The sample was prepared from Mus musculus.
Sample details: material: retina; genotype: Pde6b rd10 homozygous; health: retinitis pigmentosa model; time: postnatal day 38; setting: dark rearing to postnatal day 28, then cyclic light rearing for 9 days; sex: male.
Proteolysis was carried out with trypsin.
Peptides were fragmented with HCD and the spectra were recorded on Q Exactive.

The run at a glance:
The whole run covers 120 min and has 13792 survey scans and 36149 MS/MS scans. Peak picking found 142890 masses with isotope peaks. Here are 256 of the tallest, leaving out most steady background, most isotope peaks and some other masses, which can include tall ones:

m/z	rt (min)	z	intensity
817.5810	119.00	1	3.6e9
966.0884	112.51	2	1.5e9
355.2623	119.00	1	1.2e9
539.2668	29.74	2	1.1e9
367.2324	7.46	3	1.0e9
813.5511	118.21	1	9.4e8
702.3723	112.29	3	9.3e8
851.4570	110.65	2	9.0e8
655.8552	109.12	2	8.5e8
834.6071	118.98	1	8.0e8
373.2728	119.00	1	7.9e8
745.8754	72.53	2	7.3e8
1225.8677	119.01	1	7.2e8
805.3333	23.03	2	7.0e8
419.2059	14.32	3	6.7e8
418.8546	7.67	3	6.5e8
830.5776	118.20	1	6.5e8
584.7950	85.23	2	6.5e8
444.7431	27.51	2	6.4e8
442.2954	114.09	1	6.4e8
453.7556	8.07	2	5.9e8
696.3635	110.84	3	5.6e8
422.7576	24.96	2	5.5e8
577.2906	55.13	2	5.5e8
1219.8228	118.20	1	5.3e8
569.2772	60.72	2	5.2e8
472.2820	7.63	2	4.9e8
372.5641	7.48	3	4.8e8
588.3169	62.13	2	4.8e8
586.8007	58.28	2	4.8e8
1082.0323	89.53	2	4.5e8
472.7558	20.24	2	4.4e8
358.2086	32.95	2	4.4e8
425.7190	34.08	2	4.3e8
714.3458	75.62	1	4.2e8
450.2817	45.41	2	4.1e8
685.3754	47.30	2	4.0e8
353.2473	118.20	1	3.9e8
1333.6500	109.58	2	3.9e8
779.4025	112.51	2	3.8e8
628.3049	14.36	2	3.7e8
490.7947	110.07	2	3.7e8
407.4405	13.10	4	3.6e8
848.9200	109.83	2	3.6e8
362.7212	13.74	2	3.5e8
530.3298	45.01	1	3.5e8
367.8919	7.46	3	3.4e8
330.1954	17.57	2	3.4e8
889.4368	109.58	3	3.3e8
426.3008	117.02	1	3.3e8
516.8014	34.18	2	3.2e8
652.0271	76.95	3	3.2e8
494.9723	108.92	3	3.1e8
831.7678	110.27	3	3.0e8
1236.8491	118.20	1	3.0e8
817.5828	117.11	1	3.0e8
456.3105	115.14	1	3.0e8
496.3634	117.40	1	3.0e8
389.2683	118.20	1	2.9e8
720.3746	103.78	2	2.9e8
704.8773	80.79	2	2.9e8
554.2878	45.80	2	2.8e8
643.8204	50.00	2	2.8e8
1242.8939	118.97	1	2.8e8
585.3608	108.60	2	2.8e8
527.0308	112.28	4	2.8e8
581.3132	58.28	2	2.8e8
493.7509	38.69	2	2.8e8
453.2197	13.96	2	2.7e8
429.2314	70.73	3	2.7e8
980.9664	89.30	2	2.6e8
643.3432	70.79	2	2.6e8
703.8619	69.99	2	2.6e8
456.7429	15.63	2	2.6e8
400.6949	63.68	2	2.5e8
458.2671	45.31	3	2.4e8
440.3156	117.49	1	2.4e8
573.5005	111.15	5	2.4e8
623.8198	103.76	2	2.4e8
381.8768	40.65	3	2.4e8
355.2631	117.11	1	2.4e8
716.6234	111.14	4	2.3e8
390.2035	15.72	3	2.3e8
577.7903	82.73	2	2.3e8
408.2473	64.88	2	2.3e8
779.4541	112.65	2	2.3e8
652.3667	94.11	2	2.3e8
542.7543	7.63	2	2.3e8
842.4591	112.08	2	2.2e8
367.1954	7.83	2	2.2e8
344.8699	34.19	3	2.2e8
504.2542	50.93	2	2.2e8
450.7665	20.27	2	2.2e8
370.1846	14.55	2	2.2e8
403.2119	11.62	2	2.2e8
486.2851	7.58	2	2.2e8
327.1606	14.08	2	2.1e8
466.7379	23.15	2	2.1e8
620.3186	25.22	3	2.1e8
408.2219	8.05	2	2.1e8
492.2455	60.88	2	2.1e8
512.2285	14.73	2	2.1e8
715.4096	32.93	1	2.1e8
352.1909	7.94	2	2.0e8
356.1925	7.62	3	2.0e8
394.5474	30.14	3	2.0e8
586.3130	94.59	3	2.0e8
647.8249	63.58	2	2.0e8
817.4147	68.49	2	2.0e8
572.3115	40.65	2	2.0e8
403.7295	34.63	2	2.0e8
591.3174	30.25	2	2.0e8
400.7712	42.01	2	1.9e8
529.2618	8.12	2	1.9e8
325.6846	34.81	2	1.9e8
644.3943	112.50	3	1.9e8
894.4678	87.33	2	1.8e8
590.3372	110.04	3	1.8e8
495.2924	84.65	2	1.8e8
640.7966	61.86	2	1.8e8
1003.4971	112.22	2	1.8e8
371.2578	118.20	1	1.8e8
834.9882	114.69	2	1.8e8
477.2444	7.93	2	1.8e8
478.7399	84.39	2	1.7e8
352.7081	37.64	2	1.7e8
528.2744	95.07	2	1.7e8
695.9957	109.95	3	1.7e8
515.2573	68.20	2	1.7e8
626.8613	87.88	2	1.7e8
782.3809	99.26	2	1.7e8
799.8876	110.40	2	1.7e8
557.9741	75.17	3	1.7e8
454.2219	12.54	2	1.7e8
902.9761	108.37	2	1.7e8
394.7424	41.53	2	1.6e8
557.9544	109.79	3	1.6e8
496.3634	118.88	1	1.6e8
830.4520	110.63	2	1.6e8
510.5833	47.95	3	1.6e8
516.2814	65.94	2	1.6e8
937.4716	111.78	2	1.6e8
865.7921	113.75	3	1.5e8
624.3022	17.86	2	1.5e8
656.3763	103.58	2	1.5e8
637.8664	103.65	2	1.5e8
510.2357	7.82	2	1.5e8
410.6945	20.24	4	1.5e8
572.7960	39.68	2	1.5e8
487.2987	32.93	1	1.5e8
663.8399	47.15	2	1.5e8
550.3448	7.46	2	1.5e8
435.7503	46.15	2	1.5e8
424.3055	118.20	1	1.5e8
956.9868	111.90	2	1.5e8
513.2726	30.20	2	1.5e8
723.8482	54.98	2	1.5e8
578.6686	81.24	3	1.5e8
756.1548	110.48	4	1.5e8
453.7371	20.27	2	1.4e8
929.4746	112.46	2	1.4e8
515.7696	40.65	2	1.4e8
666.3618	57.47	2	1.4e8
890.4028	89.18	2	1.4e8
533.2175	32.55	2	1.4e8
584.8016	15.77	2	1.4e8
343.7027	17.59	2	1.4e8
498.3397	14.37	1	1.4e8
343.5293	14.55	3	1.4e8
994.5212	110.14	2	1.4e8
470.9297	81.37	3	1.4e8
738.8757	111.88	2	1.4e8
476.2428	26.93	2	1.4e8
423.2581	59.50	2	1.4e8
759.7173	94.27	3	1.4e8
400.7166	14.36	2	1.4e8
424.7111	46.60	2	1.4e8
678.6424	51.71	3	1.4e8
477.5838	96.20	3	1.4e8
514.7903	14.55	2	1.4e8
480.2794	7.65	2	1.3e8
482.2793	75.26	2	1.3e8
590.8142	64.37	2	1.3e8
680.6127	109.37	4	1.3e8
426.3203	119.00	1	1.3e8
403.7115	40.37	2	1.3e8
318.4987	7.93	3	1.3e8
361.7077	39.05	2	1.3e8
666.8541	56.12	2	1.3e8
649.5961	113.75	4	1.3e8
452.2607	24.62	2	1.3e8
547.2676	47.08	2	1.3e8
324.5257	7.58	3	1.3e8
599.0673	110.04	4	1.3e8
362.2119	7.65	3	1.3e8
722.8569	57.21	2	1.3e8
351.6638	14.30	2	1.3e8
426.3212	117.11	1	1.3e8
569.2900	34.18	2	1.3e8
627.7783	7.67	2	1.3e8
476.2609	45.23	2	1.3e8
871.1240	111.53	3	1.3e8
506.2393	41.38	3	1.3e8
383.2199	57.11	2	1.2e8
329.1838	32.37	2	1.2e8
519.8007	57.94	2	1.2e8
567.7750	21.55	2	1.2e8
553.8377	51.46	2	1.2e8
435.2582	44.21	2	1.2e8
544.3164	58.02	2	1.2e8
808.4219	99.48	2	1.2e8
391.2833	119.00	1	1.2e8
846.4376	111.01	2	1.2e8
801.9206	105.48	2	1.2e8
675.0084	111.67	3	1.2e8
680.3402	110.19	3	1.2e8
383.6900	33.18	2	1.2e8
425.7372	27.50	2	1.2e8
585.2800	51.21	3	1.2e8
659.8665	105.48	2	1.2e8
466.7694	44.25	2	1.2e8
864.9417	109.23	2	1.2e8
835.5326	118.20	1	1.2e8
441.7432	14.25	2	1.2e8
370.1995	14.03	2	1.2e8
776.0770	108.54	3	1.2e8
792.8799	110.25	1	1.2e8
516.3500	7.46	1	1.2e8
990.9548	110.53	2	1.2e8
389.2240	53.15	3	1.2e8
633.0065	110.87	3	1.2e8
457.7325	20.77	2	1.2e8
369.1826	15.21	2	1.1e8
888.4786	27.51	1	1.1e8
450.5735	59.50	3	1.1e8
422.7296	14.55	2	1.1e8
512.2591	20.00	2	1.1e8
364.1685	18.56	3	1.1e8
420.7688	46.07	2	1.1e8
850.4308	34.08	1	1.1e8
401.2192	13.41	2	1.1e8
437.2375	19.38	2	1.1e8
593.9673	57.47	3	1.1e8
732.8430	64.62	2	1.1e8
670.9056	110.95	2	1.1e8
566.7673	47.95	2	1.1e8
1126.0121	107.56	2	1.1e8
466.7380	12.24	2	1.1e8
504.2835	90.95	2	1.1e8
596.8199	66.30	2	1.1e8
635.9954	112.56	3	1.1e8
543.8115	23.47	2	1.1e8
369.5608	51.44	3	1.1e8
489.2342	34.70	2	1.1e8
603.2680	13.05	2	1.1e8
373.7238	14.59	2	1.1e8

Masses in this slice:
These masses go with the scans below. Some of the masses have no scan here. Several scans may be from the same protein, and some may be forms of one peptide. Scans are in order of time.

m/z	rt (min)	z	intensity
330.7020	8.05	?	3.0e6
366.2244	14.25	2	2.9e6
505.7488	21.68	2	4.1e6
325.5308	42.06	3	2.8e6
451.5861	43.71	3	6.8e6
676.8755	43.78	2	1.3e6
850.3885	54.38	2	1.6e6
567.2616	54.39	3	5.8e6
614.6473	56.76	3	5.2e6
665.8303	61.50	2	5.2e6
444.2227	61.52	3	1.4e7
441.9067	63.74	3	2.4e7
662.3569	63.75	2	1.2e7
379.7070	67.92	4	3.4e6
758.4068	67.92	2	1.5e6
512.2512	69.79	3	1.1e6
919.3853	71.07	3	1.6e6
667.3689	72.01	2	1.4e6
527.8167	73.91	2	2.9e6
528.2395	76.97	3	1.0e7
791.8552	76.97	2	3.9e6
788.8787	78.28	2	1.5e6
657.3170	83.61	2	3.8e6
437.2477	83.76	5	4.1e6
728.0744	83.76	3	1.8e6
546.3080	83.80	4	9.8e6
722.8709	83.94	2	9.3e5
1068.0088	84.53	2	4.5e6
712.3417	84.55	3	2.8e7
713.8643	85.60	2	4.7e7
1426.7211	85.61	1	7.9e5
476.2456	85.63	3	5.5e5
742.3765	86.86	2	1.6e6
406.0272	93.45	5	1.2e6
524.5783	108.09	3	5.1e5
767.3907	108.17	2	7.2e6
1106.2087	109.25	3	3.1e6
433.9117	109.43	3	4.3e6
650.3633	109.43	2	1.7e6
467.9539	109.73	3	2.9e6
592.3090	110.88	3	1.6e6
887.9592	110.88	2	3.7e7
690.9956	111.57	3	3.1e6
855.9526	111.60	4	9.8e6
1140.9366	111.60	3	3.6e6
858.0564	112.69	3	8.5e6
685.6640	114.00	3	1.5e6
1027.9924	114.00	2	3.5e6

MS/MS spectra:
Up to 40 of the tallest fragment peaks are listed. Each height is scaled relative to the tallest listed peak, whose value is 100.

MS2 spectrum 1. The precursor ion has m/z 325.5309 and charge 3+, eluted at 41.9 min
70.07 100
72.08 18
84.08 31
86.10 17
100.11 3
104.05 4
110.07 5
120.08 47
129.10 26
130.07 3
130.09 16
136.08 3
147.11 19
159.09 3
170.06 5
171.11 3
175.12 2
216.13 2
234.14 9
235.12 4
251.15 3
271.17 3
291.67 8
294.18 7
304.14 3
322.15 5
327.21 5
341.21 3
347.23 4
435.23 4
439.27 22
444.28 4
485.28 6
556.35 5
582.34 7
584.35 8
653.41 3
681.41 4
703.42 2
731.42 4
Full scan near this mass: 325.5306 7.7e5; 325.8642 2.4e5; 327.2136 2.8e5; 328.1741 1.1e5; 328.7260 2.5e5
Top hit: PTRLNVFK - 95%
Protein: Heterogeneous nuclear ribonucleoprotein L (Hnrnpl, Q8R081)
Annotated peaks:
mz,ion
70.07,immonium P
72.08,immonium V
84.08,immonium K-17
86.10,immonium L/I
120.08,immonium F
129.10,y1-18
130.09,y1-17
147.11,y1
171.11,a2
291.67,b5(2+)
294.18,y2
341.21,b6(2+)
439.27,y7(2+)
485.28,int TRLN
582.34,b5
653.41,a6
681.41,b6

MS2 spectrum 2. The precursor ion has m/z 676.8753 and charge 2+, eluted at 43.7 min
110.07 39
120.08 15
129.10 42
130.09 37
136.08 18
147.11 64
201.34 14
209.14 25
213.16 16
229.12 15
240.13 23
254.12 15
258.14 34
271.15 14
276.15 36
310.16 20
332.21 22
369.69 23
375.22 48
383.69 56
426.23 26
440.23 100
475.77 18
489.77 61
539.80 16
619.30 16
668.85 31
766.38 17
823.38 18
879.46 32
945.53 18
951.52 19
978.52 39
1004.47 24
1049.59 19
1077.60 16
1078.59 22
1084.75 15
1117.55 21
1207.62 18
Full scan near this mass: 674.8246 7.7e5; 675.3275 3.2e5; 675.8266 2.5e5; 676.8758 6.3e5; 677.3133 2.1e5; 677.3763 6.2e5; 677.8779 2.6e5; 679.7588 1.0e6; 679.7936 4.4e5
Top hit: NRHPNFLVVEK - 99%
Protein: V-type proton ATPase subunit F (Atp6v1f, Q9D1K2)
Annotated peaks:
mz,ion
110.07,immonium H
120.08,immonium F
129.10,y1-18
130.09,y1-17
147.11,y1
213.16,int LV
229.12,int VE
254.12,b2-17
258.14,y2-18
271.15,b2
276.15,y2
310.16,b5(2+)
375.22,y3
383.69,b6(2+)
440.23,b7(2+)
489.77,b8(2+)
619.30,b5
766.38,b6
879.46,b7
945.53,y8
978.52,b8
1049.59,a9
1077.60,b9

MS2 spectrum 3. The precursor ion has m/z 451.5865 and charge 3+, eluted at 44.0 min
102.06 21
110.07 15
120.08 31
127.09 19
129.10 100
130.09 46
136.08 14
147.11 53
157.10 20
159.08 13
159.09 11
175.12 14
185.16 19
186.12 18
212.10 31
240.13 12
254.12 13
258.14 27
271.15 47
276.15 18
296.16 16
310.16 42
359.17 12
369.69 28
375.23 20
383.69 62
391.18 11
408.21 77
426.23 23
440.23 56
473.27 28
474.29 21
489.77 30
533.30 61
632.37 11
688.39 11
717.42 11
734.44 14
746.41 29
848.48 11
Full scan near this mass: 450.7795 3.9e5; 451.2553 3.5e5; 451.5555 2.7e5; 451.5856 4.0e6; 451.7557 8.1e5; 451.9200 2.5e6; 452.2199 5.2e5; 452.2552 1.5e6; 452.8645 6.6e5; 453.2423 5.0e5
Same neutral mass as scan 2, at another charge and at about the same time. Shared peaks include that scan's b2, b5(2+), b6(2+), b7(2+), b8(2+), y1, y2 and y3.
Top hit: NRHPNFLVVEK - 99%
Protein: V-type proton ATPase subunit F (Atp6v1f, Q9D1K2)
Annotated peaks:
mz,ion
102.06,immonium E
110.07,immonium H
120.08,immonium F
129.10,y1-18
130.09,y1-17
147.11,y1
212.10,int PN
254.12,b2-17
258.14,y2-18
271.15,b2
276.15,y2
310.16,b5(2+)
359.17,int PNF
375.23,y3
383.69,b6(2+)
391.18,b3-17
408.21,b3
440.23,b7(2+)
473.27,y8(2+)
474.29,y4
489.77,b8(2+)
717.42,y6-17
734.44,y6
848.48,y7

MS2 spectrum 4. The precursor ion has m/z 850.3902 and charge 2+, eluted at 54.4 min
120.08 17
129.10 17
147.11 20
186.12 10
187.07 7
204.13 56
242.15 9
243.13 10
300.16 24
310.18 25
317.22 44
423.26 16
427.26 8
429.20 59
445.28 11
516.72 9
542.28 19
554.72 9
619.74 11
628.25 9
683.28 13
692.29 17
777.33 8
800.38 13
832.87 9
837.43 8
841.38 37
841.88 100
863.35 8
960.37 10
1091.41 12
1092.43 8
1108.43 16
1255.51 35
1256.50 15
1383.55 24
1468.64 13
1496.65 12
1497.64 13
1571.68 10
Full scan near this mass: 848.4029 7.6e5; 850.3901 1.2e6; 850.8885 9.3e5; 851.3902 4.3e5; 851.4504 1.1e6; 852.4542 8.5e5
Top hit: QSSSSRDDNMFQIGK - 99%
Protein: Activated RNA polymerase II transcriptional coactivator p15 (Sub1, P11031)
Annotated peaks:
mz,ion
120.08,immonium F
129.10,y1-18
147.11,y1
186.12,y2-18
204.13,y2
242.15,int QI
317.22,y3
445.28,y4
554.72,b10(2+)
619.74,b11-17(2+)
628.25,b11(2+)
683.28,b12-18(2+)
692.29,b12(2+)
777.33,b14(2+)
837.43,y7
841.38,precursor-18(2+)
841.88,precursor-17(2+)
863.35,b8
960.37,b9-17
1091.41,b10-17
1108.43,b10
1255.51,b11
1383.55,b12
1468.64,a13
1496.65,b13
1497.64,b13 13C
1571.68,y14

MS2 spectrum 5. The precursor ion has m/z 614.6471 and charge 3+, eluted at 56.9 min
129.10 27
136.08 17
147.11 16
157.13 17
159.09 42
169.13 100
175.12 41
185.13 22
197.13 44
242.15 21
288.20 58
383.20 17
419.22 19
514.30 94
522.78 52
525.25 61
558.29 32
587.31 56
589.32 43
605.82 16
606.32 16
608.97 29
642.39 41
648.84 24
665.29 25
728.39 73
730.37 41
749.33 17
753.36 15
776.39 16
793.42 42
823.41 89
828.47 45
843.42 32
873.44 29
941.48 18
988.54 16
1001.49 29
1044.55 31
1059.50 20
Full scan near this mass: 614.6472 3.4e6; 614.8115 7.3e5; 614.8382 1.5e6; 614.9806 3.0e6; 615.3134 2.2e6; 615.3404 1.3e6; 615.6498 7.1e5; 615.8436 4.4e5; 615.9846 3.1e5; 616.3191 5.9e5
Top hit: PVWYAGRDPAAAPATGNK - 90%
Protein: 2-oxoglutarate dehydrogenase complex component E1 (Ogdh, Q60597)
Annotated peaks:
mz,ion
129.10,y1-18
136.08,immonium Y
147.11,y1
159.09,immonium W
169.13,a2
197.13,b2
419.22,y4
587.31,y6
608.97,precursor-17(3+)
648.84,y14(2+)
730.37,y15(2+)
823.41,y16(2+)

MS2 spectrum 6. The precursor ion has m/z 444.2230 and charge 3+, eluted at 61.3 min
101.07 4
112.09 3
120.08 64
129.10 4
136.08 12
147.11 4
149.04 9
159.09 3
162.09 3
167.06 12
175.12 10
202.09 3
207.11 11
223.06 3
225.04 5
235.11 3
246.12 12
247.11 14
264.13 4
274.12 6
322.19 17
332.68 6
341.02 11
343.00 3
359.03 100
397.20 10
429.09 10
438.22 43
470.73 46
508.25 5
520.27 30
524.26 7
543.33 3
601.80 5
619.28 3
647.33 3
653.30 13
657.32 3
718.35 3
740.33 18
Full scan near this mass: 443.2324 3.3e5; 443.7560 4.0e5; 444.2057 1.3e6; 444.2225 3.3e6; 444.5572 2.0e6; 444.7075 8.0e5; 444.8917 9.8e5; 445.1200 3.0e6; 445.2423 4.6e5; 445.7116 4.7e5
Top hit: QYVFERGEFR - 99%
Protein: Beta-crystallin B3 (Crybb3, Q9JJU9)
Annotated peaks:
mz,ion
101.07,a1
112.09,immonium R-17
120.08,immonium F
136.08,immonium Y
175.12,y1
264.13,a2
274.12,b2-18
322.19,y2
332.68,y5(2+)
397.20,y6(2+)
438.22,precursor-18(3+)
470.73,y7(2+)
508.25,y4
520.27,y8(2+)
601.80,y9(2+)

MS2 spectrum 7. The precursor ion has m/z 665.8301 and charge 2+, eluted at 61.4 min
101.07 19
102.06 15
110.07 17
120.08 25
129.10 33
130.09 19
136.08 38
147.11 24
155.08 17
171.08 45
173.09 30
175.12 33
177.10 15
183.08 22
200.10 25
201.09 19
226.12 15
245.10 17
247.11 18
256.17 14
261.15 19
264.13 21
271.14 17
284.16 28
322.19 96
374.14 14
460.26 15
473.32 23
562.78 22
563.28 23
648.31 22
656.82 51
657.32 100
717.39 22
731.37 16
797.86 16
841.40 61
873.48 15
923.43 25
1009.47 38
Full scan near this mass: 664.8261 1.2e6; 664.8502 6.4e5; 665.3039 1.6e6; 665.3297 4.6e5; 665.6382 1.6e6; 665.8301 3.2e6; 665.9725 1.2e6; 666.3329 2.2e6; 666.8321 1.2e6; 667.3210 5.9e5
Top hit: QYVFERGEFR - 60%; or anything else - 40%
Protein: Beta-crystallin B3 (Crybb3, Q9JJU9), if the peptide is right
Annotated peaks:
mz,ion
101.07,a1
102.06,immonium E
120.08,immonium F
136.08,immonium Y
175.12,y1
264.13,a2
322.19,y2
656.82,precursor-18(2+)
657.32,precursor-17(2+)
923.43,y7-17
1009.47,b8

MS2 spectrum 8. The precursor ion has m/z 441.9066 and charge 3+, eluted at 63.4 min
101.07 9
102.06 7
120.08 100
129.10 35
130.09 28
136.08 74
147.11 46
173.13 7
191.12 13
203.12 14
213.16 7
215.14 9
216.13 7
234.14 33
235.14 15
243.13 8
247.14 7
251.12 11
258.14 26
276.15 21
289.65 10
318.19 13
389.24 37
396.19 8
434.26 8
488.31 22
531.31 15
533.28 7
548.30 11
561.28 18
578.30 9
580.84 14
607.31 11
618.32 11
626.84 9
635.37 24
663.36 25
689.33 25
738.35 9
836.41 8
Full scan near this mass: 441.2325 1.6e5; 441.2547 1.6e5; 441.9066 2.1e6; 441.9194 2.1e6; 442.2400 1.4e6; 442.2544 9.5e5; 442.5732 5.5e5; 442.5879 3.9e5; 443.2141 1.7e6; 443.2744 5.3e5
Top hit: AFRGEQFVLEK - 99%
Protein: Beta-crystallin B3 (Crybb3, Q9JJU9)
Annotated peaks:
mz,ion
101.07,immonium Q
102.06,immonium E
120.08,immonium F
129.10,y1-18
130.09,y1-17
147.11,y1
191.12,a2
213.16,int VL
215.14,int LE-28
243.13,int LE
247.14,int FV
258.14,y2-18
276.15,y2
318.19,y5(2+)
389.24,y3
488.31,y4
533.28,a5
561.28,b5
618.32,y10-17(2+)
626.84,y10(2+)
635.37,y5
689.33,b6
836.41,b7

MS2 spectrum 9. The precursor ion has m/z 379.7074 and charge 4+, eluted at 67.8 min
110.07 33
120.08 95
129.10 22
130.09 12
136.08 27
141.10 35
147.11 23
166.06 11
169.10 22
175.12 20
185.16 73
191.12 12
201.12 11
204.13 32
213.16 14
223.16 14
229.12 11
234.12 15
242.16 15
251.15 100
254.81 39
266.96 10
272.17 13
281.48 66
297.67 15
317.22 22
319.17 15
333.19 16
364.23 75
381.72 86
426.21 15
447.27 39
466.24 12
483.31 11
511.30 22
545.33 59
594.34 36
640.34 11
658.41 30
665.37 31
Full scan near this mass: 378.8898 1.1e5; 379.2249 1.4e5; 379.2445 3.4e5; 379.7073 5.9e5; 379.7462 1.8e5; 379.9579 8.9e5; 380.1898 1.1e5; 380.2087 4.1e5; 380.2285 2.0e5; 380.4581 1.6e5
Top hit: LHLFENPAFSGRK - 99%
Protein: Beta-crystallin B3 (Crybb3, Q9JJU9)
Annotated peaks:
mz,ion
110.07,immonium H
120.08,immonium F
129.10,y1-18
130.09,y1-17
141.10,int PA-28
147.11,y1
169.10,int PA
223.16,a2
251.15,b2
254.81,y7(3+)
297.67,y5(2+)
333.19,y6(2+)
364.23,b3
381.72,y7(2+)
447.27,y4
483.31,a4
511.30,b4
594.34,y5
640.34,b5
665.37,y6

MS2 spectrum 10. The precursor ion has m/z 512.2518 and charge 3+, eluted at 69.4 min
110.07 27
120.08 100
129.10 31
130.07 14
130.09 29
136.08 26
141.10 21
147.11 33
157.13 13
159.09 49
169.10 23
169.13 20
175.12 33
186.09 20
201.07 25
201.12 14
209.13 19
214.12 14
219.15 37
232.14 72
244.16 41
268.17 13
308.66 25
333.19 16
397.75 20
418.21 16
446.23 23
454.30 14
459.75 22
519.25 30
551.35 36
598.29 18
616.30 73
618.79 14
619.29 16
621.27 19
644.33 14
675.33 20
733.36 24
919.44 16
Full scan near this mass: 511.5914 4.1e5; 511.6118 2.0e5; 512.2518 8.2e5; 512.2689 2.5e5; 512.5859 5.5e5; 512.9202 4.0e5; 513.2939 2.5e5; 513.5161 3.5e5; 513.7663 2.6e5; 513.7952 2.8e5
Top hit: GGAIDRYWPTADGR - 99%
Protein: Spermine synthase (Sms, P97355)
Annotated peaks:
mz,ion
136.08,immonium Y
159.09,immonium W
175.12,y1
186.09,b3
232.14,y2
308.66,y6(2+)
418.21,y4
519.25,y5
598.29,y6-18
616.30,y6
618.79,y10(2+)
619.29,y10(2+) 13C
621.27,int DRYW
675.33,y11(2+)
733.36,b7
919.44,b8

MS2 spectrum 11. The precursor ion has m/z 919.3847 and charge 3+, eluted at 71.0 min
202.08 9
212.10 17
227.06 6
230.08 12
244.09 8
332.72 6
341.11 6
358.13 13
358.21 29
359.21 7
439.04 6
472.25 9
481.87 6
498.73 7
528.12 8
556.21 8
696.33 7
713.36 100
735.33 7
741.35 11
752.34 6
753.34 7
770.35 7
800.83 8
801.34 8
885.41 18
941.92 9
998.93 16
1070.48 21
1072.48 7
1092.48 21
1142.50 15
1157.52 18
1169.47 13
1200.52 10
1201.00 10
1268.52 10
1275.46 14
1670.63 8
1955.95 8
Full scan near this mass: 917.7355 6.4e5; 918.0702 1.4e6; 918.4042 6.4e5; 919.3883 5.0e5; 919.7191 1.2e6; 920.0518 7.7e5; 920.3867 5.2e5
Top hit: NDQDTWDYTNPNLSGQGDPGSNPNK and a sodium ion in place of a proton (+21.982 Da), position not fixed by the fragments - 40%; or anything else - 60%
Protein: Heterogeneous nuclear ribonucleoprotein L (Hnrnpl, Q8R081), if the peptide is right
Annotated peaks:
mz,ion
202.08,a2
212.10,int NP
230.08,b2
244.09,int DQ
341.11,b3-17
358.13,b3
358.21,y3
472.25,y4
498.73,y10-17(2+)
696.33,y7-17
713.36,y7
741.35,y15(2+)
885.41,y9
998.93,y19(2+)
1070.48,y11
1142.50,y21(2+)
1157.52,y12
1275.46,b10

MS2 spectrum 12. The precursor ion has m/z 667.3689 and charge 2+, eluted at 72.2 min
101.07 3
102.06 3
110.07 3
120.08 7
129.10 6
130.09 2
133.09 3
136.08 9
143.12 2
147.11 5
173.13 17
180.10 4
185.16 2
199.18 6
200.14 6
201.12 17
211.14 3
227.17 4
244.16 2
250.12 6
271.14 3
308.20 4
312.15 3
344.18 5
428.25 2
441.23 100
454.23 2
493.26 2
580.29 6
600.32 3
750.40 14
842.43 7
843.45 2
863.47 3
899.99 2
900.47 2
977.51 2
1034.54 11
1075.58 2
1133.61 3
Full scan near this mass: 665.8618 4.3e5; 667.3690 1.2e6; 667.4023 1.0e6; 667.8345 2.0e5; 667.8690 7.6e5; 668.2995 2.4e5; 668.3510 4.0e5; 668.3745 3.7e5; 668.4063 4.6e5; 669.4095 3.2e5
Top hit: SLVGNLGISGTTSK - 99%
Protein: Clathrin coat assembly protein AP180 (Snap91, Q61548)
Annotated peaks:
mz,ion
129.10,y1-18
130.09,y1-17
147.11,y1
173.13,a2
201.12,b2
271.14,int VGN
454.23,b5-17
493.26,y5
580.29,y6
750.40,y8
863.47,y9
977.51,y10
1034.54,y11
1133.61,y12

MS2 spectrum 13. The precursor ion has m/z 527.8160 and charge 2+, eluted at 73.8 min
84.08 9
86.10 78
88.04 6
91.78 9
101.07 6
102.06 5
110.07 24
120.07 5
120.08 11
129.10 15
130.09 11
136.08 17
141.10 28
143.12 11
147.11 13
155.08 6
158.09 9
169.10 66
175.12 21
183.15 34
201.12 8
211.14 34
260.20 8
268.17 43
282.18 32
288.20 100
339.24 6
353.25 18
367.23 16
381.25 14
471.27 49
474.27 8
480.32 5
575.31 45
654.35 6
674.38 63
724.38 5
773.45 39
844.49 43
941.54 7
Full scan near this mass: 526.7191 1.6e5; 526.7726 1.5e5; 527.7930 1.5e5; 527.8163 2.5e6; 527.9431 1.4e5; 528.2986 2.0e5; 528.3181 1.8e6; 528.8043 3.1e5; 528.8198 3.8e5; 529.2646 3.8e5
Top hit: LPAVVTADLR - 99%
Protein: Electron transfer flavoprotein subunit beta (Etfb, Q9DCW4)
Annotated peaks:
mz,ion
86.10,immonium L/I
88.04,immonium D
141.10,int PA-28
158.09,y1-17
169.10,int PA
175.12,y1
183.15,a2
201.12,int VT
211.14,b2
268.17,int PAV
282.18,b3
288.20,y2
353.25,a4
367.23,int PAVV
381.25,b4
471.27,y9(2+)
474.27,y4
480.32,b5
575.31,y5
674.38,y6
773.45,y7
844.49,y8
941.54,y9

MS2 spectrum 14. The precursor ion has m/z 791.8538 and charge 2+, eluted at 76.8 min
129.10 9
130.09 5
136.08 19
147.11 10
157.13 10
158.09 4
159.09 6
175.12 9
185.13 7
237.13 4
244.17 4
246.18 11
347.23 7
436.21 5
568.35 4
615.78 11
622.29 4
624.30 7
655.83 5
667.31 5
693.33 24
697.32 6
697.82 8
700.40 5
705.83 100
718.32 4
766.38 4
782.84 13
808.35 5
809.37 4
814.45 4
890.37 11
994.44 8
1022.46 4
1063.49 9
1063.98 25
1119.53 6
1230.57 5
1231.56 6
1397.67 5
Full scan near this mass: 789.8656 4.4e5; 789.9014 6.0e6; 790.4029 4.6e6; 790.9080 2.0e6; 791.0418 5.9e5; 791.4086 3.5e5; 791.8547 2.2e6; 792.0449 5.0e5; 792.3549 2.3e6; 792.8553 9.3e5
Top hit: GDYPRWDAWSSSR - 99%
Protein: Beta-crystallin B3 (Crybb3, Q9JJU9)
Annotated peaks:
mz,ion
136.08,immonium Y
158.09,y1-17
159.09,immonium W
175.12,y1
436.21,y4
615.78,y10-17(2+)
622.29,y5
624.30,y10(2+)
693.33,y6
697.32,y11-17(2+)
697.82,y11-17(2+) 13C
705.83,y11(2+)
782.84,precursor-18(2+)
808.35,y7
890.37,b7
994.44,y8
1230.57,y10-17
1231.56,y10-17 13C

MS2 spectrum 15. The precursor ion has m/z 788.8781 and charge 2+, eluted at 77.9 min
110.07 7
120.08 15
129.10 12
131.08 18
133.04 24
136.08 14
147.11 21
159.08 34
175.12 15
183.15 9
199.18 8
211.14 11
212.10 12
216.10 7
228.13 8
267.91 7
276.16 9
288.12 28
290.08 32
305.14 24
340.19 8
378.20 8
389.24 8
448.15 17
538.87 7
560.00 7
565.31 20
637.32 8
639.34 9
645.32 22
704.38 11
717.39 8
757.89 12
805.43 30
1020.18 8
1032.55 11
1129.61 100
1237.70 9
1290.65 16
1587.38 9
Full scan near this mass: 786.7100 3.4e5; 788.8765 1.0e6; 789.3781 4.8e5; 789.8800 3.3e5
Top hit: SAEC[Carbamidomethyl]PNLTDSLLEK - 99%
Protein: Beta-crystallin B3 (Crybb3, Q9JJU9)
Annotated peaks:
mz,ion
129.10,y1-18
131.08,a2
133.04,immonium C(cam)
147.11,y1
159.08,b2
212.10,int PN
228.13,int NL
276.16,y2
288.12,b3
290.08,int EC[Carbamidomethyl]
389.24,y3
448.15,b4
565.31,y10(2+)
645.32,y11(2+)
704.38,y6
805.43,y7
1032.55,y9
1129.61,y10

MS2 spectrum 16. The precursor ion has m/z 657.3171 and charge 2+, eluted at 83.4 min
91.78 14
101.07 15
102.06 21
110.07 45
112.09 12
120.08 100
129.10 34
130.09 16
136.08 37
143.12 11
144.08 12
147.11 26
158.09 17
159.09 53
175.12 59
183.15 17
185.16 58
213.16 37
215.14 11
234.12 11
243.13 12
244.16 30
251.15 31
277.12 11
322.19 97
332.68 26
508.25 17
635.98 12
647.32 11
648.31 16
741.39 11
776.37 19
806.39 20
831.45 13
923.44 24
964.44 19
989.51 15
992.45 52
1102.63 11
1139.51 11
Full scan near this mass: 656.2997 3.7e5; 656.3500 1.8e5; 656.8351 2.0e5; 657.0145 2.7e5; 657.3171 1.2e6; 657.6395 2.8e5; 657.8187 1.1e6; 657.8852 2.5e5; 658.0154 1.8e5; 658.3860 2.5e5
Compared with scan 6, the neutral mass is about 17.03 Da lighter. The peaks in common include that scan's y1, y2, y4 and y5(2+).
Top hit: [Gln->pyro-Glu]-QYVFERGEFR - 90%
Protein: Beta-crystallin B3 (Crybb3, Q9JJU9)
Annotated peaks:
mz,ion
101.07,immonium Q
102.06,immonium E
112.09,immonium R-17
120.08,immonium F
136.08,immonium Y
158.09,y1-17
175.12,y1
277.12,int FE
322.19,y2
332.68,y5(2+)
508.25,y4
647.32,y5-17
648.31,precursor-18(2+)
776.37,y6-17
806.39,b6
923.44,y7-17
992.45,b8
1139.51,b9

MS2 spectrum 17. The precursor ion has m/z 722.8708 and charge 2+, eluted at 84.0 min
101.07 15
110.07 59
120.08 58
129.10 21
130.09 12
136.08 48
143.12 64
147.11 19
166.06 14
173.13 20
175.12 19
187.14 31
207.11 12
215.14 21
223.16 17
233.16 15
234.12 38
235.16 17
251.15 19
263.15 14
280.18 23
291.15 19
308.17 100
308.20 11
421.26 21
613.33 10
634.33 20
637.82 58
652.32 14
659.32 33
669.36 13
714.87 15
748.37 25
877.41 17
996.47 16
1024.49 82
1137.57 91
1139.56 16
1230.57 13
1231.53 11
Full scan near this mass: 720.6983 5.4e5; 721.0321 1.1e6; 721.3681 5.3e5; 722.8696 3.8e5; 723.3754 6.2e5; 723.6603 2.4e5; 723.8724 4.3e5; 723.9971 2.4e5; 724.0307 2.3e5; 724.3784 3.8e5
Top hit: [Carbamidomethyl]-LHLFENPAFSGR - 70%; or LH[Carbamidomethyl]LFENPAFSGR - 5%; or anything else - 25%
Too few site-determining ions to place the modification firmly.
Protein: Beta-crystallin B3 (Crybb3, Q9JJU9), if the peptide is right
Annotated peaks (top candidate):
mz,ion
110.07,immonium H
120.08,immonium F
143.12,a1
175.12,y1
223.16,int HL-28
251.15,int HL
280.18,a2
308.17,b2
421.26,b3
634.33,y6
637.82,y11(2+)
748.37,y7
877.41,y8
1024.49,y9
1137.57,y10

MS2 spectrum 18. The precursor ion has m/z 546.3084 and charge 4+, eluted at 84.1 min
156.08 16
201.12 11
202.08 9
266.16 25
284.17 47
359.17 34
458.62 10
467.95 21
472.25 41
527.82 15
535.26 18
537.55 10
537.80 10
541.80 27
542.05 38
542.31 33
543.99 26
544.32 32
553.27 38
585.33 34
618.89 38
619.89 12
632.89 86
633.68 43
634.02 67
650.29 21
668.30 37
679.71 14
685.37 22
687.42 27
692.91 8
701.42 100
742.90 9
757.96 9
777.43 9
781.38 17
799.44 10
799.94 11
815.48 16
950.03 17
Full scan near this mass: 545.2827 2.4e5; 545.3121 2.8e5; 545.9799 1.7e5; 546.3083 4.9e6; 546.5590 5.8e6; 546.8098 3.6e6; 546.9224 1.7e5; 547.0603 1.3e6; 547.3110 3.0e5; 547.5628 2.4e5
Top hit: RSDILLSLRPLHIDGPDHK - 99%
Protein: Beta-crystallin B3 (Crybb3, Q9JJU9)
Annotated peaks:
mz,ion
201.12,int LS
266.16,y2-18
284.17,y2
359.17,b3
467.95,b12(3+)
472.25,b4
527.82,b9(2+)
535.26,y5-18
541.80,precursor-18(4+)
542.05,precursor-17(4+)
542.31,precursor-17(4+) 13C
543.99,b14(3+)
544.32,b14(3+) 13C
553.27,y5
585.33,b5
632.89,b11(2+)
633.68,b17(3+)
634.02,b17(3+) 13C
650.29,y6-18
668.30,y6
692.91,b12-17(2+)
701.42,b12(2+)
742.90,y13(2+)
757.96,b13(2+)
781.38,y7
799.44,y14(2+)
799.94,y14(2+) 13C
815.48,b14(2+)
950.03,b17(2+)

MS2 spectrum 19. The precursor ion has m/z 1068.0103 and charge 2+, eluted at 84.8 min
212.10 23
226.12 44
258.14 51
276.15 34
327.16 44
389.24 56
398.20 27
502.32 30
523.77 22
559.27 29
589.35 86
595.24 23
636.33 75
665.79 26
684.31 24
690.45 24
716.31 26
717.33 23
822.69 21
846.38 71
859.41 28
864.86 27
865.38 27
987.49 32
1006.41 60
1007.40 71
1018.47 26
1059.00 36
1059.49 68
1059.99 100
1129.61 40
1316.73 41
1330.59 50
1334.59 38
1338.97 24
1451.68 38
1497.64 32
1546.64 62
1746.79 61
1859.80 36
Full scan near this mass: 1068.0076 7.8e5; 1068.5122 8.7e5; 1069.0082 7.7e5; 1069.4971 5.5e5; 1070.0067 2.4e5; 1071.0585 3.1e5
Compared with scan 15, this peptide measures about 558.26 Da heavier. Shared peaks include that scan's y2, y3 and y10. Moved by the same mass: that scan's b2 to 717.33 (b6 here), b3 to 846.38 (b7 here), b4 to 1006.41 (b8 here).
Top hit: RC[Carbamidomethyl]ELSAEC[Carbamidomethyl]PNLTDSLLEK - 99%
Protein: Beta-crystallin B3 (Crybb3, Q9JJU9)
Annotated peaks:
mz,ion
212.10,int PN
258.14,y2-18
276.15,y2
389.24,y3
502.32,y4
559.27,b4
589.35,y5
665.79,b11(2+)
716.31,b12(2+)
717.33,b6
846.38,b7
865.38,b15-17(2+)
1006.41,b8
1007.40,b8 13C
1059.00,precursor-18(2+)
1059.49,precursor-17(2+)
1059.99,precursor-17(2+) 13C
1129.61,y10
1330.59,b11
1546.64,b13
1746.79,b15

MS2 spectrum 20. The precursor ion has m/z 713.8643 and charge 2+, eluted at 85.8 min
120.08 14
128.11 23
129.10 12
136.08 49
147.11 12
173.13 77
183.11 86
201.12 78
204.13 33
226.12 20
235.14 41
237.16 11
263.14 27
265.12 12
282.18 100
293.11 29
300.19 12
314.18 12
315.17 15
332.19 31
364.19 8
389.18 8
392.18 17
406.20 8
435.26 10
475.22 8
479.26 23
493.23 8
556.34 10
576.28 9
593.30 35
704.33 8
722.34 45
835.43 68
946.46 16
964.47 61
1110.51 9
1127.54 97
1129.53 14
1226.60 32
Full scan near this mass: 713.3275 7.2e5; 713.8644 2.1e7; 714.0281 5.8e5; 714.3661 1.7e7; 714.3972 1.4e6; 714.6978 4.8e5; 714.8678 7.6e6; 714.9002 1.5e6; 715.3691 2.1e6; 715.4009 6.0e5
Top hit: VTVYELENFQGK - 99%
Protein: Beta-crystallin B3 (Crybb3, Q9JJU9)
Annotated peaks:
mz,ion
120.08,immonium F
129.10,y1-18
136.08,immonium Y
147.11,y1
173.13,a2
183.11,b2-18
201.12,b2
204.13,y2
235.14,int VY-28
263.14,int VY
265.12,int YE-28
282.18,b3-18
293.11,int YE
300.19,b3
314.18,y3-18
315.17,y3-17
332.19,y3
364.19,int TVY
392.18,int VYE
406.20,int YEL
479.26,y4
493.23,int TVYE
576.28,y5-17
593.30,y5
704.33,y6-18
722.34,y6
835.43,y7
946.46,y8-18
964.47,y8
1110.51,y9-17
1127.54,y9
1226.60,y10

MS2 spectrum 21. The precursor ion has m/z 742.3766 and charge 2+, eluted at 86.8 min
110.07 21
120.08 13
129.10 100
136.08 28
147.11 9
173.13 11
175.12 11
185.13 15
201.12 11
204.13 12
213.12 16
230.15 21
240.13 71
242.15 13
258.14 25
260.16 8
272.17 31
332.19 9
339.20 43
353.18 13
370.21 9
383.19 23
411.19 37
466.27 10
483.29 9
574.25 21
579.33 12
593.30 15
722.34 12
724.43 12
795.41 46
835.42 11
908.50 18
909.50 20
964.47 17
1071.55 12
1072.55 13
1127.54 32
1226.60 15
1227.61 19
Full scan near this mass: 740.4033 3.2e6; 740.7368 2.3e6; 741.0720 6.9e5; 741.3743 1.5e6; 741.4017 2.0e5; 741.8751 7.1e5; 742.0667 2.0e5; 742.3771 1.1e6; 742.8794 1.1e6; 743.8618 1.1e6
Relative to scan 20, this peptide measures about 57.02 Da heavier. Recurring here: that scan's y2, y3, y5, y6, y7, y8, y9 and y10. Shifted by that mass: scan 20's b2 to 258.14.
Top hit: [Carbamidomethyl]-VTVYELENFQGK - 55%; or anything else - 45%
Protein: Beta-crystallin B3 (Crybb3, Q9JJU9), if the peptide is right
Annotated peaks:
mz,ion
120.08,immonium F
129.10,a1
136.08,immonium Y
147.11,y1
173.13,int TV-28
201.12,int TV
204.13,y2
230.15,a2
240.13,b2-18
258.14,b2
332.19,y3
339.20,b3-18
593.30,y5
722.34,y6
835.42,y7
964.47,y8
1127.54,y9
1226.60,y10
1227.61,y10 13C

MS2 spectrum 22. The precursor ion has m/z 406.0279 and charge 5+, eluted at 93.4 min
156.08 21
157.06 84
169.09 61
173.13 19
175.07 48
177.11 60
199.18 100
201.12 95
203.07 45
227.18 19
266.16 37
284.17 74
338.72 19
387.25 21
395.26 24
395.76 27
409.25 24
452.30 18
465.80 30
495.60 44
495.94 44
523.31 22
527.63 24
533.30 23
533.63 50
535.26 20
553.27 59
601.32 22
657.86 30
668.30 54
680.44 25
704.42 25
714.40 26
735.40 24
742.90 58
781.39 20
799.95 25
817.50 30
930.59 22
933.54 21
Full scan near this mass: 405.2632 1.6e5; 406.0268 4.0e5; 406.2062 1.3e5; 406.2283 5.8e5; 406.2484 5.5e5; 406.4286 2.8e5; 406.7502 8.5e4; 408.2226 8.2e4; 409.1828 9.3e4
Compared with scan 18, the neutral mass is about 156.10 Da lighter. The peaks in common include scan 18's y2, y5, y6, y7 and y13(2+). Moved by the same mass: that scan's b3 to 203.07 (b2 here).
Top hit: SDILLSLRPLHIDGPDHK - 90%
Protein: Beta-crystallin B3 (Crybb3, Q9JJU9)
Annotated peaks:
mz,ion
175.07,a2
203.07,b2
266.16,y2-18
284.17,y2
495.60,y13(3+)
495.94,y13(3+) 13C
533.30,y14(3+)
535.26,y5-18
553.27,y5
668.30,y6
742.90,y13(2+)
781.39,y7

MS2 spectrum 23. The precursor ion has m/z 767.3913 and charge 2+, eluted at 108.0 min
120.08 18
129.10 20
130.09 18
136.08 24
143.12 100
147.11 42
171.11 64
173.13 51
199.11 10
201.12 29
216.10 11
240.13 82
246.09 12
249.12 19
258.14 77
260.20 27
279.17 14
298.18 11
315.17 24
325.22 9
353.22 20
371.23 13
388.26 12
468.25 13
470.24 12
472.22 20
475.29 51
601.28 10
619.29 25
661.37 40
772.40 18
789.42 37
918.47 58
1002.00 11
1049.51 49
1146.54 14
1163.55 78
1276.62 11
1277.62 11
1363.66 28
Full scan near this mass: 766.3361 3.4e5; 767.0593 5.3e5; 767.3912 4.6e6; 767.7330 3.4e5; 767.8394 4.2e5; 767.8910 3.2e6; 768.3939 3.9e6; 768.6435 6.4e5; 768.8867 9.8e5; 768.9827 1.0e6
Top hit: GISLNMEQWSQLK - 99%
Protein: Activated RNA polymerase II transcriptional coactivator p15 (Sub1, P11031)
Annotated peaks:
mz,ion
129.10,y1-18
130.09,y1-17
143.12,a2
147.11,y1
171.11,b2
173.13,int IS-28
201.12,int IS
216.10,int SQ
240.13,b3-18
246.09,int NM
258.14,b3
260.20,y2
315.17,int SLN
353.22,b4-18
371.23,b4
388.26,y3
468.25,b5-17
475.29,y4
661.37,y5
772.40,y6-17
789.42,y6
918.47,y7
1049.51,y8
1163.55,y9
1276.62,y10
1277.62,y10 13C
1363.66,y11

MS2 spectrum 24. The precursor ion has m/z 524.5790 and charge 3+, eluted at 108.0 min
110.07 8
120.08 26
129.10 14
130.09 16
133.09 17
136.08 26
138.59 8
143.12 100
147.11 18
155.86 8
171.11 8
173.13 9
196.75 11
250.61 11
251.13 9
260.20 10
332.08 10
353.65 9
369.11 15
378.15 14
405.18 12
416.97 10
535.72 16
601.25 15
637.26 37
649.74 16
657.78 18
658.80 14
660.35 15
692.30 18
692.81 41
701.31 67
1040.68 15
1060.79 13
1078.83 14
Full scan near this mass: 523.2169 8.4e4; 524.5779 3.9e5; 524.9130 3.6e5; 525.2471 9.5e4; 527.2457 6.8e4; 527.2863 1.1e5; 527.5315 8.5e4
Top hit: GISLNMEQWSQLK + a calcium ion in place of two protons (+37.947 Da) (site open) - 40%; or anything else - 60%
Protein: Activated RNA polymerase II transcriptional coactivator p15 (Sub1, P11031), if the peptide is right
Annotated peaks:
mz,ion
129.10,y1-18
130.09,y1-17
143.12,a2
147.11,y1
171.11,b2
260.20,y2
601.25,y9(2+)
692.30,y11-18(2+)
701.31,y11(2+)

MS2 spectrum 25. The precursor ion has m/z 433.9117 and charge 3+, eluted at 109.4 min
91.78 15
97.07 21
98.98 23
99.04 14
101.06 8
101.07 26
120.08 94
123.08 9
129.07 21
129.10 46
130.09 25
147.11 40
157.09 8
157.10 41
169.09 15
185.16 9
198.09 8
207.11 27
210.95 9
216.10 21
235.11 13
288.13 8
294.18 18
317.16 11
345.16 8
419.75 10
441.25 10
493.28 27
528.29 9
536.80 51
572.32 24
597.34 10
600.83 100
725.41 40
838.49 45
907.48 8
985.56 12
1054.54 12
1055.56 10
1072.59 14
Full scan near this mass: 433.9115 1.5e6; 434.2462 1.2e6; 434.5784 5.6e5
Top hit: VGASFLQRFFK - 99%
Protein: Aspartate aminotransferase, mitochondrial (Got2, P05202)
Annotated peaks:
mz,ion
101.07,immonium Q
120.08,immonium F
129.07,int GA
129.10,a2
130.09,y1-17
147.11,y1
157.10,b2
198.09,int GAS-18
207.11,int SF-28
216.10,int GAS
235.11,int SF
294.18,y2
419.75,y6(2+)
441.25,y3
493.28,y7(2+)
528.29,y8-17(2+)
536.80,y8(2+)
572.32,y9(2+)
600.83,y10(2+)
725.41,y5
838.49,y6
985.56,y7
1055.56,y8-17
1072.59,y8

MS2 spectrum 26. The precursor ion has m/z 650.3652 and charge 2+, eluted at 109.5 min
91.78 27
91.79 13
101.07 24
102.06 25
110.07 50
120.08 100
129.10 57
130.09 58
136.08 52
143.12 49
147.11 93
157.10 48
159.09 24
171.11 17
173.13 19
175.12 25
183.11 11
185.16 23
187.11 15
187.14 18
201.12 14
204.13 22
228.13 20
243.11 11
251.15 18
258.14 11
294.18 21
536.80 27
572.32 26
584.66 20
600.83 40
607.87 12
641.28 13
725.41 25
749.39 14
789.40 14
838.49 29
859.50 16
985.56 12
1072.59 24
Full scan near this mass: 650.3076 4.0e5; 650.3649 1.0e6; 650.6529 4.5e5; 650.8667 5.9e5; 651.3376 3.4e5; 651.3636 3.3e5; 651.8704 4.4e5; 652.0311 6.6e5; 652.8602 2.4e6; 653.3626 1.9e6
The same neutral mass as scan 25, in a different charge state and at about the same time. The peaks in common include scan 25's y2, y5, y6, y7, y8, y8(2+), y9(2+) and y10(2+).
Top hit: VGASFLQRFFK - 99%
Protein: Aspartate aminotransferase, mitochondrial (Got2, P05202)
Annotated peaks:
mz,ion
101.07,immonium Q
120.08,immonium F
129.10,a2
130.09,y1-17
147.11,y1
157.10,b2
228.13,b3
294.18,y2
536.80,y8(2+)
572.32,y9(2+)
600.83,y10(2+)
725.41,y5
838.49,y6
985.56,y7
1072.59,y8

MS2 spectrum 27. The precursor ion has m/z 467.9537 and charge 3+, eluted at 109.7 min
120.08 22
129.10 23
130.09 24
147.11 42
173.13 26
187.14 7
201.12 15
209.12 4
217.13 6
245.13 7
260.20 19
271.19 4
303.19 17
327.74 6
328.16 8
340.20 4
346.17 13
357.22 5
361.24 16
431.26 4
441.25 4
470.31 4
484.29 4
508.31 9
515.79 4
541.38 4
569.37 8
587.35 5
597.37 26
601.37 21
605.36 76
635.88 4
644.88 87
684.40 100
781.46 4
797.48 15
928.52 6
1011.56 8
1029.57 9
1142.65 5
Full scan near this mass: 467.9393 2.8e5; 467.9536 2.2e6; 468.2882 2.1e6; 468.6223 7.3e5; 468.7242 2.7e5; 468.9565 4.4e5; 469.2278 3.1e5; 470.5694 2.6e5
Top hit: ISIRVLDPFTIK - 95%
Protein: Transketolase (Tkt, P40142)
Annotated peaks:
mz,ion
120.08,immonium F
129.10,y1-18
130.09,y1-17
147.11,y1
173.13,a2
201.12,b2
217.13,int PF-28
245.13,int PF
260.20,y2
303.19,y5(2+)
328.16,int PFT-18
346.17,int PFT
357.22,int SIR
361.24,y3
470.31,b4
484.29,int RVLD
508.31,y4
541.38,a5
569.37,b5
587.35,y5-18
601.37,y10(2+)
605.36,y5
635.88,y11-18(2+)
644.88,y11(2+)
797.48,b7
1142.65,b10

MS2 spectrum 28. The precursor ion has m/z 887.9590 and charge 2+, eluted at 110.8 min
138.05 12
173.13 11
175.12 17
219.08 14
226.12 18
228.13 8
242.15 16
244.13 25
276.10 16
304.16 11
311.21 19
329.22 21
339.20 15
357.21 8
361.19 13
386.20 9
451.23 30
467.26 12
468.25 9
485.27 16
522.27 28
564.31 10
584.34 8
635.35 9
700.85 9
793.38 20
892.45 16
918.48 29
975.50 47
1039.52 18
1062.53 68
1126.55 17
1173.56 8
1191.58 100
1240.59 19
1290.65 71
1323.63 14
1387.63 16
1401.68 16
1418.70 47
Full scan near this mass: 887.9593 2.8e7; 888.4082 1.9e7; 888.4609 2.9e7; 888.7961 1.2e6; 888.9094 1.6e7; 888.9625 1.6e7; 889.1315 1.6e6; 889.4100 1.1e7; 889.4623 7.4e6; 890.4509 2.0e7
Top hit: VGSIQVESGPWLAFER - 99%
Protein: Beta-crystallin B3 (Crybb3, Q9JJU9)
Annotated peaks:
mz,ion
175.12,y1
226.12,b3-18
228.13,int QV
242.15,int IQ
244.13,b3
304.16,y2
329.22,a4
339.20,b4-18
357.21,b4
386.20,int GSIQ
451.23,y3
467.26,b5-18
468.25,b5-17
485.27,b5
522.27,y4
584.34,b6
635.35,y5
700.85,y12-18(2+)
918.48,y7
975.50,y8
1062.53,y9
1173.56,y10-18
1191.58,y10
1290.65,y11
1401.68,y12-17
1418.70,y12

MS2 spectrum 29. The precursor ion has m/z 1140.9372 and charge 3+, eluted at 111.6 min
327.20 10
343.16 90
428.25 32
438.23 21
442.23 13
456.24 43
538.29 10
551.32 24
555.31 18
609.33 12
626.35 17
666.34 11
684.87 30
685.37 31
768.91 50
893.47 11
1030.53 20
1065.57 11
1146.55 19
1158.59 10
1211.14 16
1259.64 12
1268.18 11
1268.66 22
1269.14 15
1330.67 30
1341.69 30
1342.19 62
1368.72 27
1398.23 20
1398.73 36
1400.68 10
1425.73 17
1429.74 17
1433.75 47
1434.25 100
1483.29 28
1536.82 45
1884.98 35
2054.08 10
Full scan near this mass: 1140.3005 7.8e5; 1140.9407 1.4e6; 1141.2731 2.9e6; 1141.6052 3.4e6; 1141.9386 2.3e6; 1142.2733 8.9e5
Top hit: LDNLVAIFDINRLGQSDPAPLQHQVDIYQK - 90%
Protein: Transketolase (Tkt, P40142)
Annotated peaks:
mz,ion
327.20,int NLV
343.16,b3
428.25,a4
438.23,y3
442.23,int DNLV
456.24,b4
538.29,b5-17
551.32,y4
555.31,b5
609.33,b6-17
626.35,b6
666.34,y5
684.87,y11(2+)
685.37,y11(2+) 13C
768.91,y13(2+)
893.47,y7
1030.53,y8
1158.59,y9
1259.64,y22-17(2+)
1341.69,y23(2+)
1342.19,y23(2+) 13C
1368.72,y11
1398.23,y24(2+)
1398.73,y24(2+) 13C
1433.75,y25(2+)
1434.25,y25(2+) 13C
1483.29,y26(2+)
1536.82,y13
1884.98,b17

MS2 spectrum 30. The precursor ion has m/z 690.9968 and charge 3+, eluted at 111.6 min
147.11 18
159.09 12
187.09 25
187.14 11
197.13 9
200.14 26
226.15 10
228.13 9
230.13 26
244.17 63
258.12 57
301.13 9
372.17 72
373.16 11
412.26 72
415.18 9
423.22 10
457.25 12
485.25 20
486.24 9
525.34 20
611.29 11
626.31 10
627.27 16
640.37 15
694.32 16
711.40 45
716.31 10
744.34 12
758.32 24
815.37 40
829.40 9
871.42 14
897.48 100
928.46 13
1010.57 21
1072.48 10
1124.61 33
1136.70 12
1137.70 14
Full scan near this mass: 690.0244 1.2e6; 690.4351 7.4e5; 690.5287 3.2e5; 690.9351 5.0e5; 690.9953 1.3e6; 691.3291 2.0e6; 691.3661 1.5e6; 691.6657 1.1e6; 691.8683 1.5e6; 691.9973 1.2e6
Top hit: VPSTETEALASNLMGM[Oxidation]FEK - 60%; or VPSTETEALASNLM[Oxidation]GMFEK - 35%
Too few site-determining ions to place the modification firmly.
Protein: Rab GDP dissociation inhibitor alpha (Gdi1, P50396)
Annotated peaks (top candidate):
mz,ion
147.11,y1
197.13,b2
423.22,y3
627.27,y5
694.32,y6-64
744.34,b7
758.32,y6
815.37,b8
871.42,y7
928.46,b9
1072.48,y9
Further peaks fit a co-eluting peptide: AWNIWADIPAPK/2 at m/z 691.37, with y2 244.17, b2 258.12, b3 372.17, y4 412.26, b4 485.25, y5 525.34, y6 640.37, y7 711.40, y8 897.48, y10 1124.61

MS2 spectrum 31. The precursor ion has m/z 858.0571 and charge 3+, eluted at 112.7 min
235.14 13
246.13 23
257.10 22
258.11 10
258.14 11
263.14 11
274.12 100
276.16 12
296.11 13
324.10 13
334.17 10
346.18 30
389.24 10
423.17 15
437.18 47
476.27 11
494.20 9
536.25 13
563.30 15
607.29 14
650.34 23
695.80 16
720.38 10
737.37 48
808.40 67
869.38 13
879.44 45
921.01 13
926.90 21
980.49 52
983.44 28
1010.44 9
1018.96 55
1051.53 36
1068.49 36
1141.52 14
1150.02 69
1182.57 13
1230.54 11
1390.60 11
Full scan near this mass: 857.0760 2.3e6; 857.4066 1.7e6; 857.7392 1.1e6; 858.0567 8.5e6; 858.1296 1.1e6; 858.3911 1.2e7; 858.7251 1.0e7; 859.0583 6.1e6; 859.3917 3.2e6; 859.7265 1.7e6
Top hit: unidentified

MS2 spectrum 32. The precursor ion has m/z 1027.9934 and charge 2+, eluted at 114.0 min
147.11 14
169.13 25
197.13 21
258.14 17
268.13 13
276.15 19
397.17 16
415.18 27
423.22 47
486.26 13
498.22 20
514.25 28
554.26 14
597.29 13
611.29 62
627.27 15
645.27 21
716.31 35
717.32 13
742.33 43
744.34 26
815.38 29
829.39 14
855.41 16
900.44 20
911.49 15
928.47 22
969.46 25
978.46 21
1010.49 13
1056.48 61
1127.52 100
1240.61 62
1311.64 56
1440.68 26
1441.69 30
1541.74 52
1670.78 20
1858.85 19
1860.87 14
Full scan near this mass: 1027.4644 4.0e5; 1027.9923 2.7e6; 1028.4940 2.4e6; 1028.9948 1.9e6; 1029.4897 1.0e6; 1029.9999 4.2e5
Top hit: VPSTETEALASNLMGMFEK - 99%
Protein: Rab GDP dissociation inhibitor alpha (Gdi1, P50396)
Annotated peaks:
mz,ion
147.11,y1
169.13,a2
197.13,b2
258.14,y2-18
276.15,y2
415.18,int PSTE
423.22,y3
486.26,a5
514.25,b5
554.26,y4
597.29,b6-18
611.29,y5
645.27,int PSTETE
742.33,y6
744.34,b7
815.38,b8
855.41,y7
928.47,b9
969.46,y8
978.46,y18(2+)
1056.48,y9
1127.52,y10
1240.61,y11
1311.64,y12
1440.68,y13
1441.69,y13 13C
1541.74,y14
1670.78,y15
1858.85,y17

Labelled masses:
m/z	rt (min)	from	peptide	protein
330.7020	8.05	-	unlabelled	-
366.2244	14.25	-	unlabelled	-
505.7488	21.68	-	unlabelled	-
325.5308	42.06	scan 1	PTRLNVFK	Hnrnpl
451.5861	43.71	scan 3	NRHPNFLVVEK	Atp6v1f
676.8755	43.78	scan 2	NRHPNFLVVEK	Atp6v1f
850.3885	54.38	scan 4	QSSSSRDDNMFQIGK	Sub1
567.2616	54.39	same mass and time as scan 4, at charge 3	QSSSSRDDNMFQIGK	Sub1
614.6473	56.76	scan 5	PVWYAGRDPAAAPATGNK	Ogdh
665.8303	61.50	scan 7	QYVFERGEFR (uncertain)	Crybb3, if the peptide is right
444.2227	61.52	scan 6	QYVFERGEFR	Crybb3
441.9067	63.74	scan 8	AFRGEQFVLEK	Crybb3
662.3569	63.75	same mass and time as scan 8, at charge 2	AFRGEQFVLEK	Crybb3
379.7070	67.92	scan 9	LHLFENPAFSGRK	Crybb3
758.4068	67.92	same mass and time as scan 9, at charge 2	LHLFENPAFSGRK	Crybb3
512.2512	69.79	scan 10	GGAIDRYWPTADGR	Sms
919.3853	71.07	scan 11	NDQDTWDYTNPNLSGQGDPGSNPNK, carrying a sodium ion in place of a proton (+21.982 Da) at an undetermined site (only a guess)	Hnrnpl, if the peptide is right
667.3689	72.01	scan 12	SLVGNLGISGTTSK	Snap91
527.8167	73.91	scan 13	LPAVVTADLR	Etfb
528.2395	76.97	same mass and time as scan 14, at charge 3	GDYPRWDAWSSSR	Crybb3
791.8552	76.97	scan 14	GDYPRWDAWSSSR	Crybb3
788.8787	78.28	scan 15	SAEC[Carbamidomethyl]PNLTDSLLEK	Crybb3
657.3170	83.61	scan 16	[Gln->pyro-Glu]-QYVFERGEFR	Crybb3
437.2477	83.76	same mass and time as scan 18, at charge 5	RSDILLSLRPLHIDGPDHK	Crybb3
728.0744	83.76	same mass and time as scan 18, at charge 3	RSDILLSLRPLHIDGPDHK	Crybb3
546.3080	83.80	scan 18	RSDILLSLRPLHIDGPDHK	Crybb3
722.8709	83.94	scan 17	[Carbamidomethyl]-LHLFENPAFSGR (uncertain)	Crybb3, if the peptide is right
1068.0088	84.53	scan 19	RC[Carbamidomethyl]ELSAEC[Carbamidomethyl]PNLTDSLLEK	Crybb3
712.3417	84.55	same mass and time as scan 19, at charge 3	RC[Carbamidomethyl]ELSAEC[Carbamidomethyl]PNLTDSLLEK	Crybb3
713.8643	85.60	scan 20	VTVYELENFQGK	Crybb3
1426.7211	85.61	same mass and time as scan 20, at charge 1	VTVYELENFQGK	Crybb3
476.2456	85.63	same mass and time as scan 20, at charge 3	VTVYELENFQGK	Crybb3
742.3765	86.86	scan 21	[Carbamidomethyl]-VTVYELENFQGK (uncertain)	Crybb3, if the peptide is right
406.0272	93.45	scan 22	SDILLSLRPLHIDGPDHK	Crybb3
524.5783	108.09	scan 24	GISLNMEQWSQLK with a calcium ion in place of two protons (+37.947 Da) (unlocalised) (only a guess)	Sub1, if the peptide is right
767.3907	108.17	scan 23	GISLNMEQWSQLK	Sub1
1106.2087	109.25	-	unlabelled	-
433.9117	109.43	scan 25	VGASFLQRFFK	Got2
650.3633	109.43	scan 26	VGASFLQRFFK	Got2
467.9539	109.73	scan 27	ISIRVLDPFTIK	Tkt
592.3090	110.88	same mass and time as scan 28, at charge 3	VGSIQVESGPWLAFER	Crybb3
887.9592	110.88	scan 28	VGSIQVESGPWLAFER	Crybb3
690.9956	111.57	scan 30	VPSTETEALASNLMGM[Oxidation]FEK (site uncertain)	Gdi1
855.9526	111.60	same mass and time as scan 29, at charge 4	LDNLVAIFDINRLGQSDPAPLQHQVDIYQK	Tkt
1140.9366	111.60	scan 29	LDNLVAIFDINRLGQSDPAPLQHQVDIYQK	Tkt
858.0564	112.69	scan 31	unlabelled	-
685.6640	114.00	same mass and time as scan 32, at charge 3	VPSTETEALASNLMGMFEK	Gdi1
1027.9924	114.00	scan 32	VPSTETEALASNLMGMFEK	Gdi1

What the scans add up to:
- Scans 4 and 23: 2 peptides of Activated RNA polymerase II transcriptional coactivator p15 (Sub1, P11031). These scans cover residues 54-68 and 102-114 of its 127 residues. Scan 24 may belong here too.
- Scans 6, 8, 9, 14, 15, 16, 18, 19, 20, 22 and 28: 10 peptides of Beta-crystallin B3 (Crybb3, Q9JJU9). These scans cover residues 26-71, 73-128 and 170-179 of its 211 residues. Scans 7, 17 and 21 may belong here too.
- Scans 27 and 29: 2 peptides of Transketolase (Tkt, P40142). These scans cover residues 175-204 and 527-538 of its 623 residues.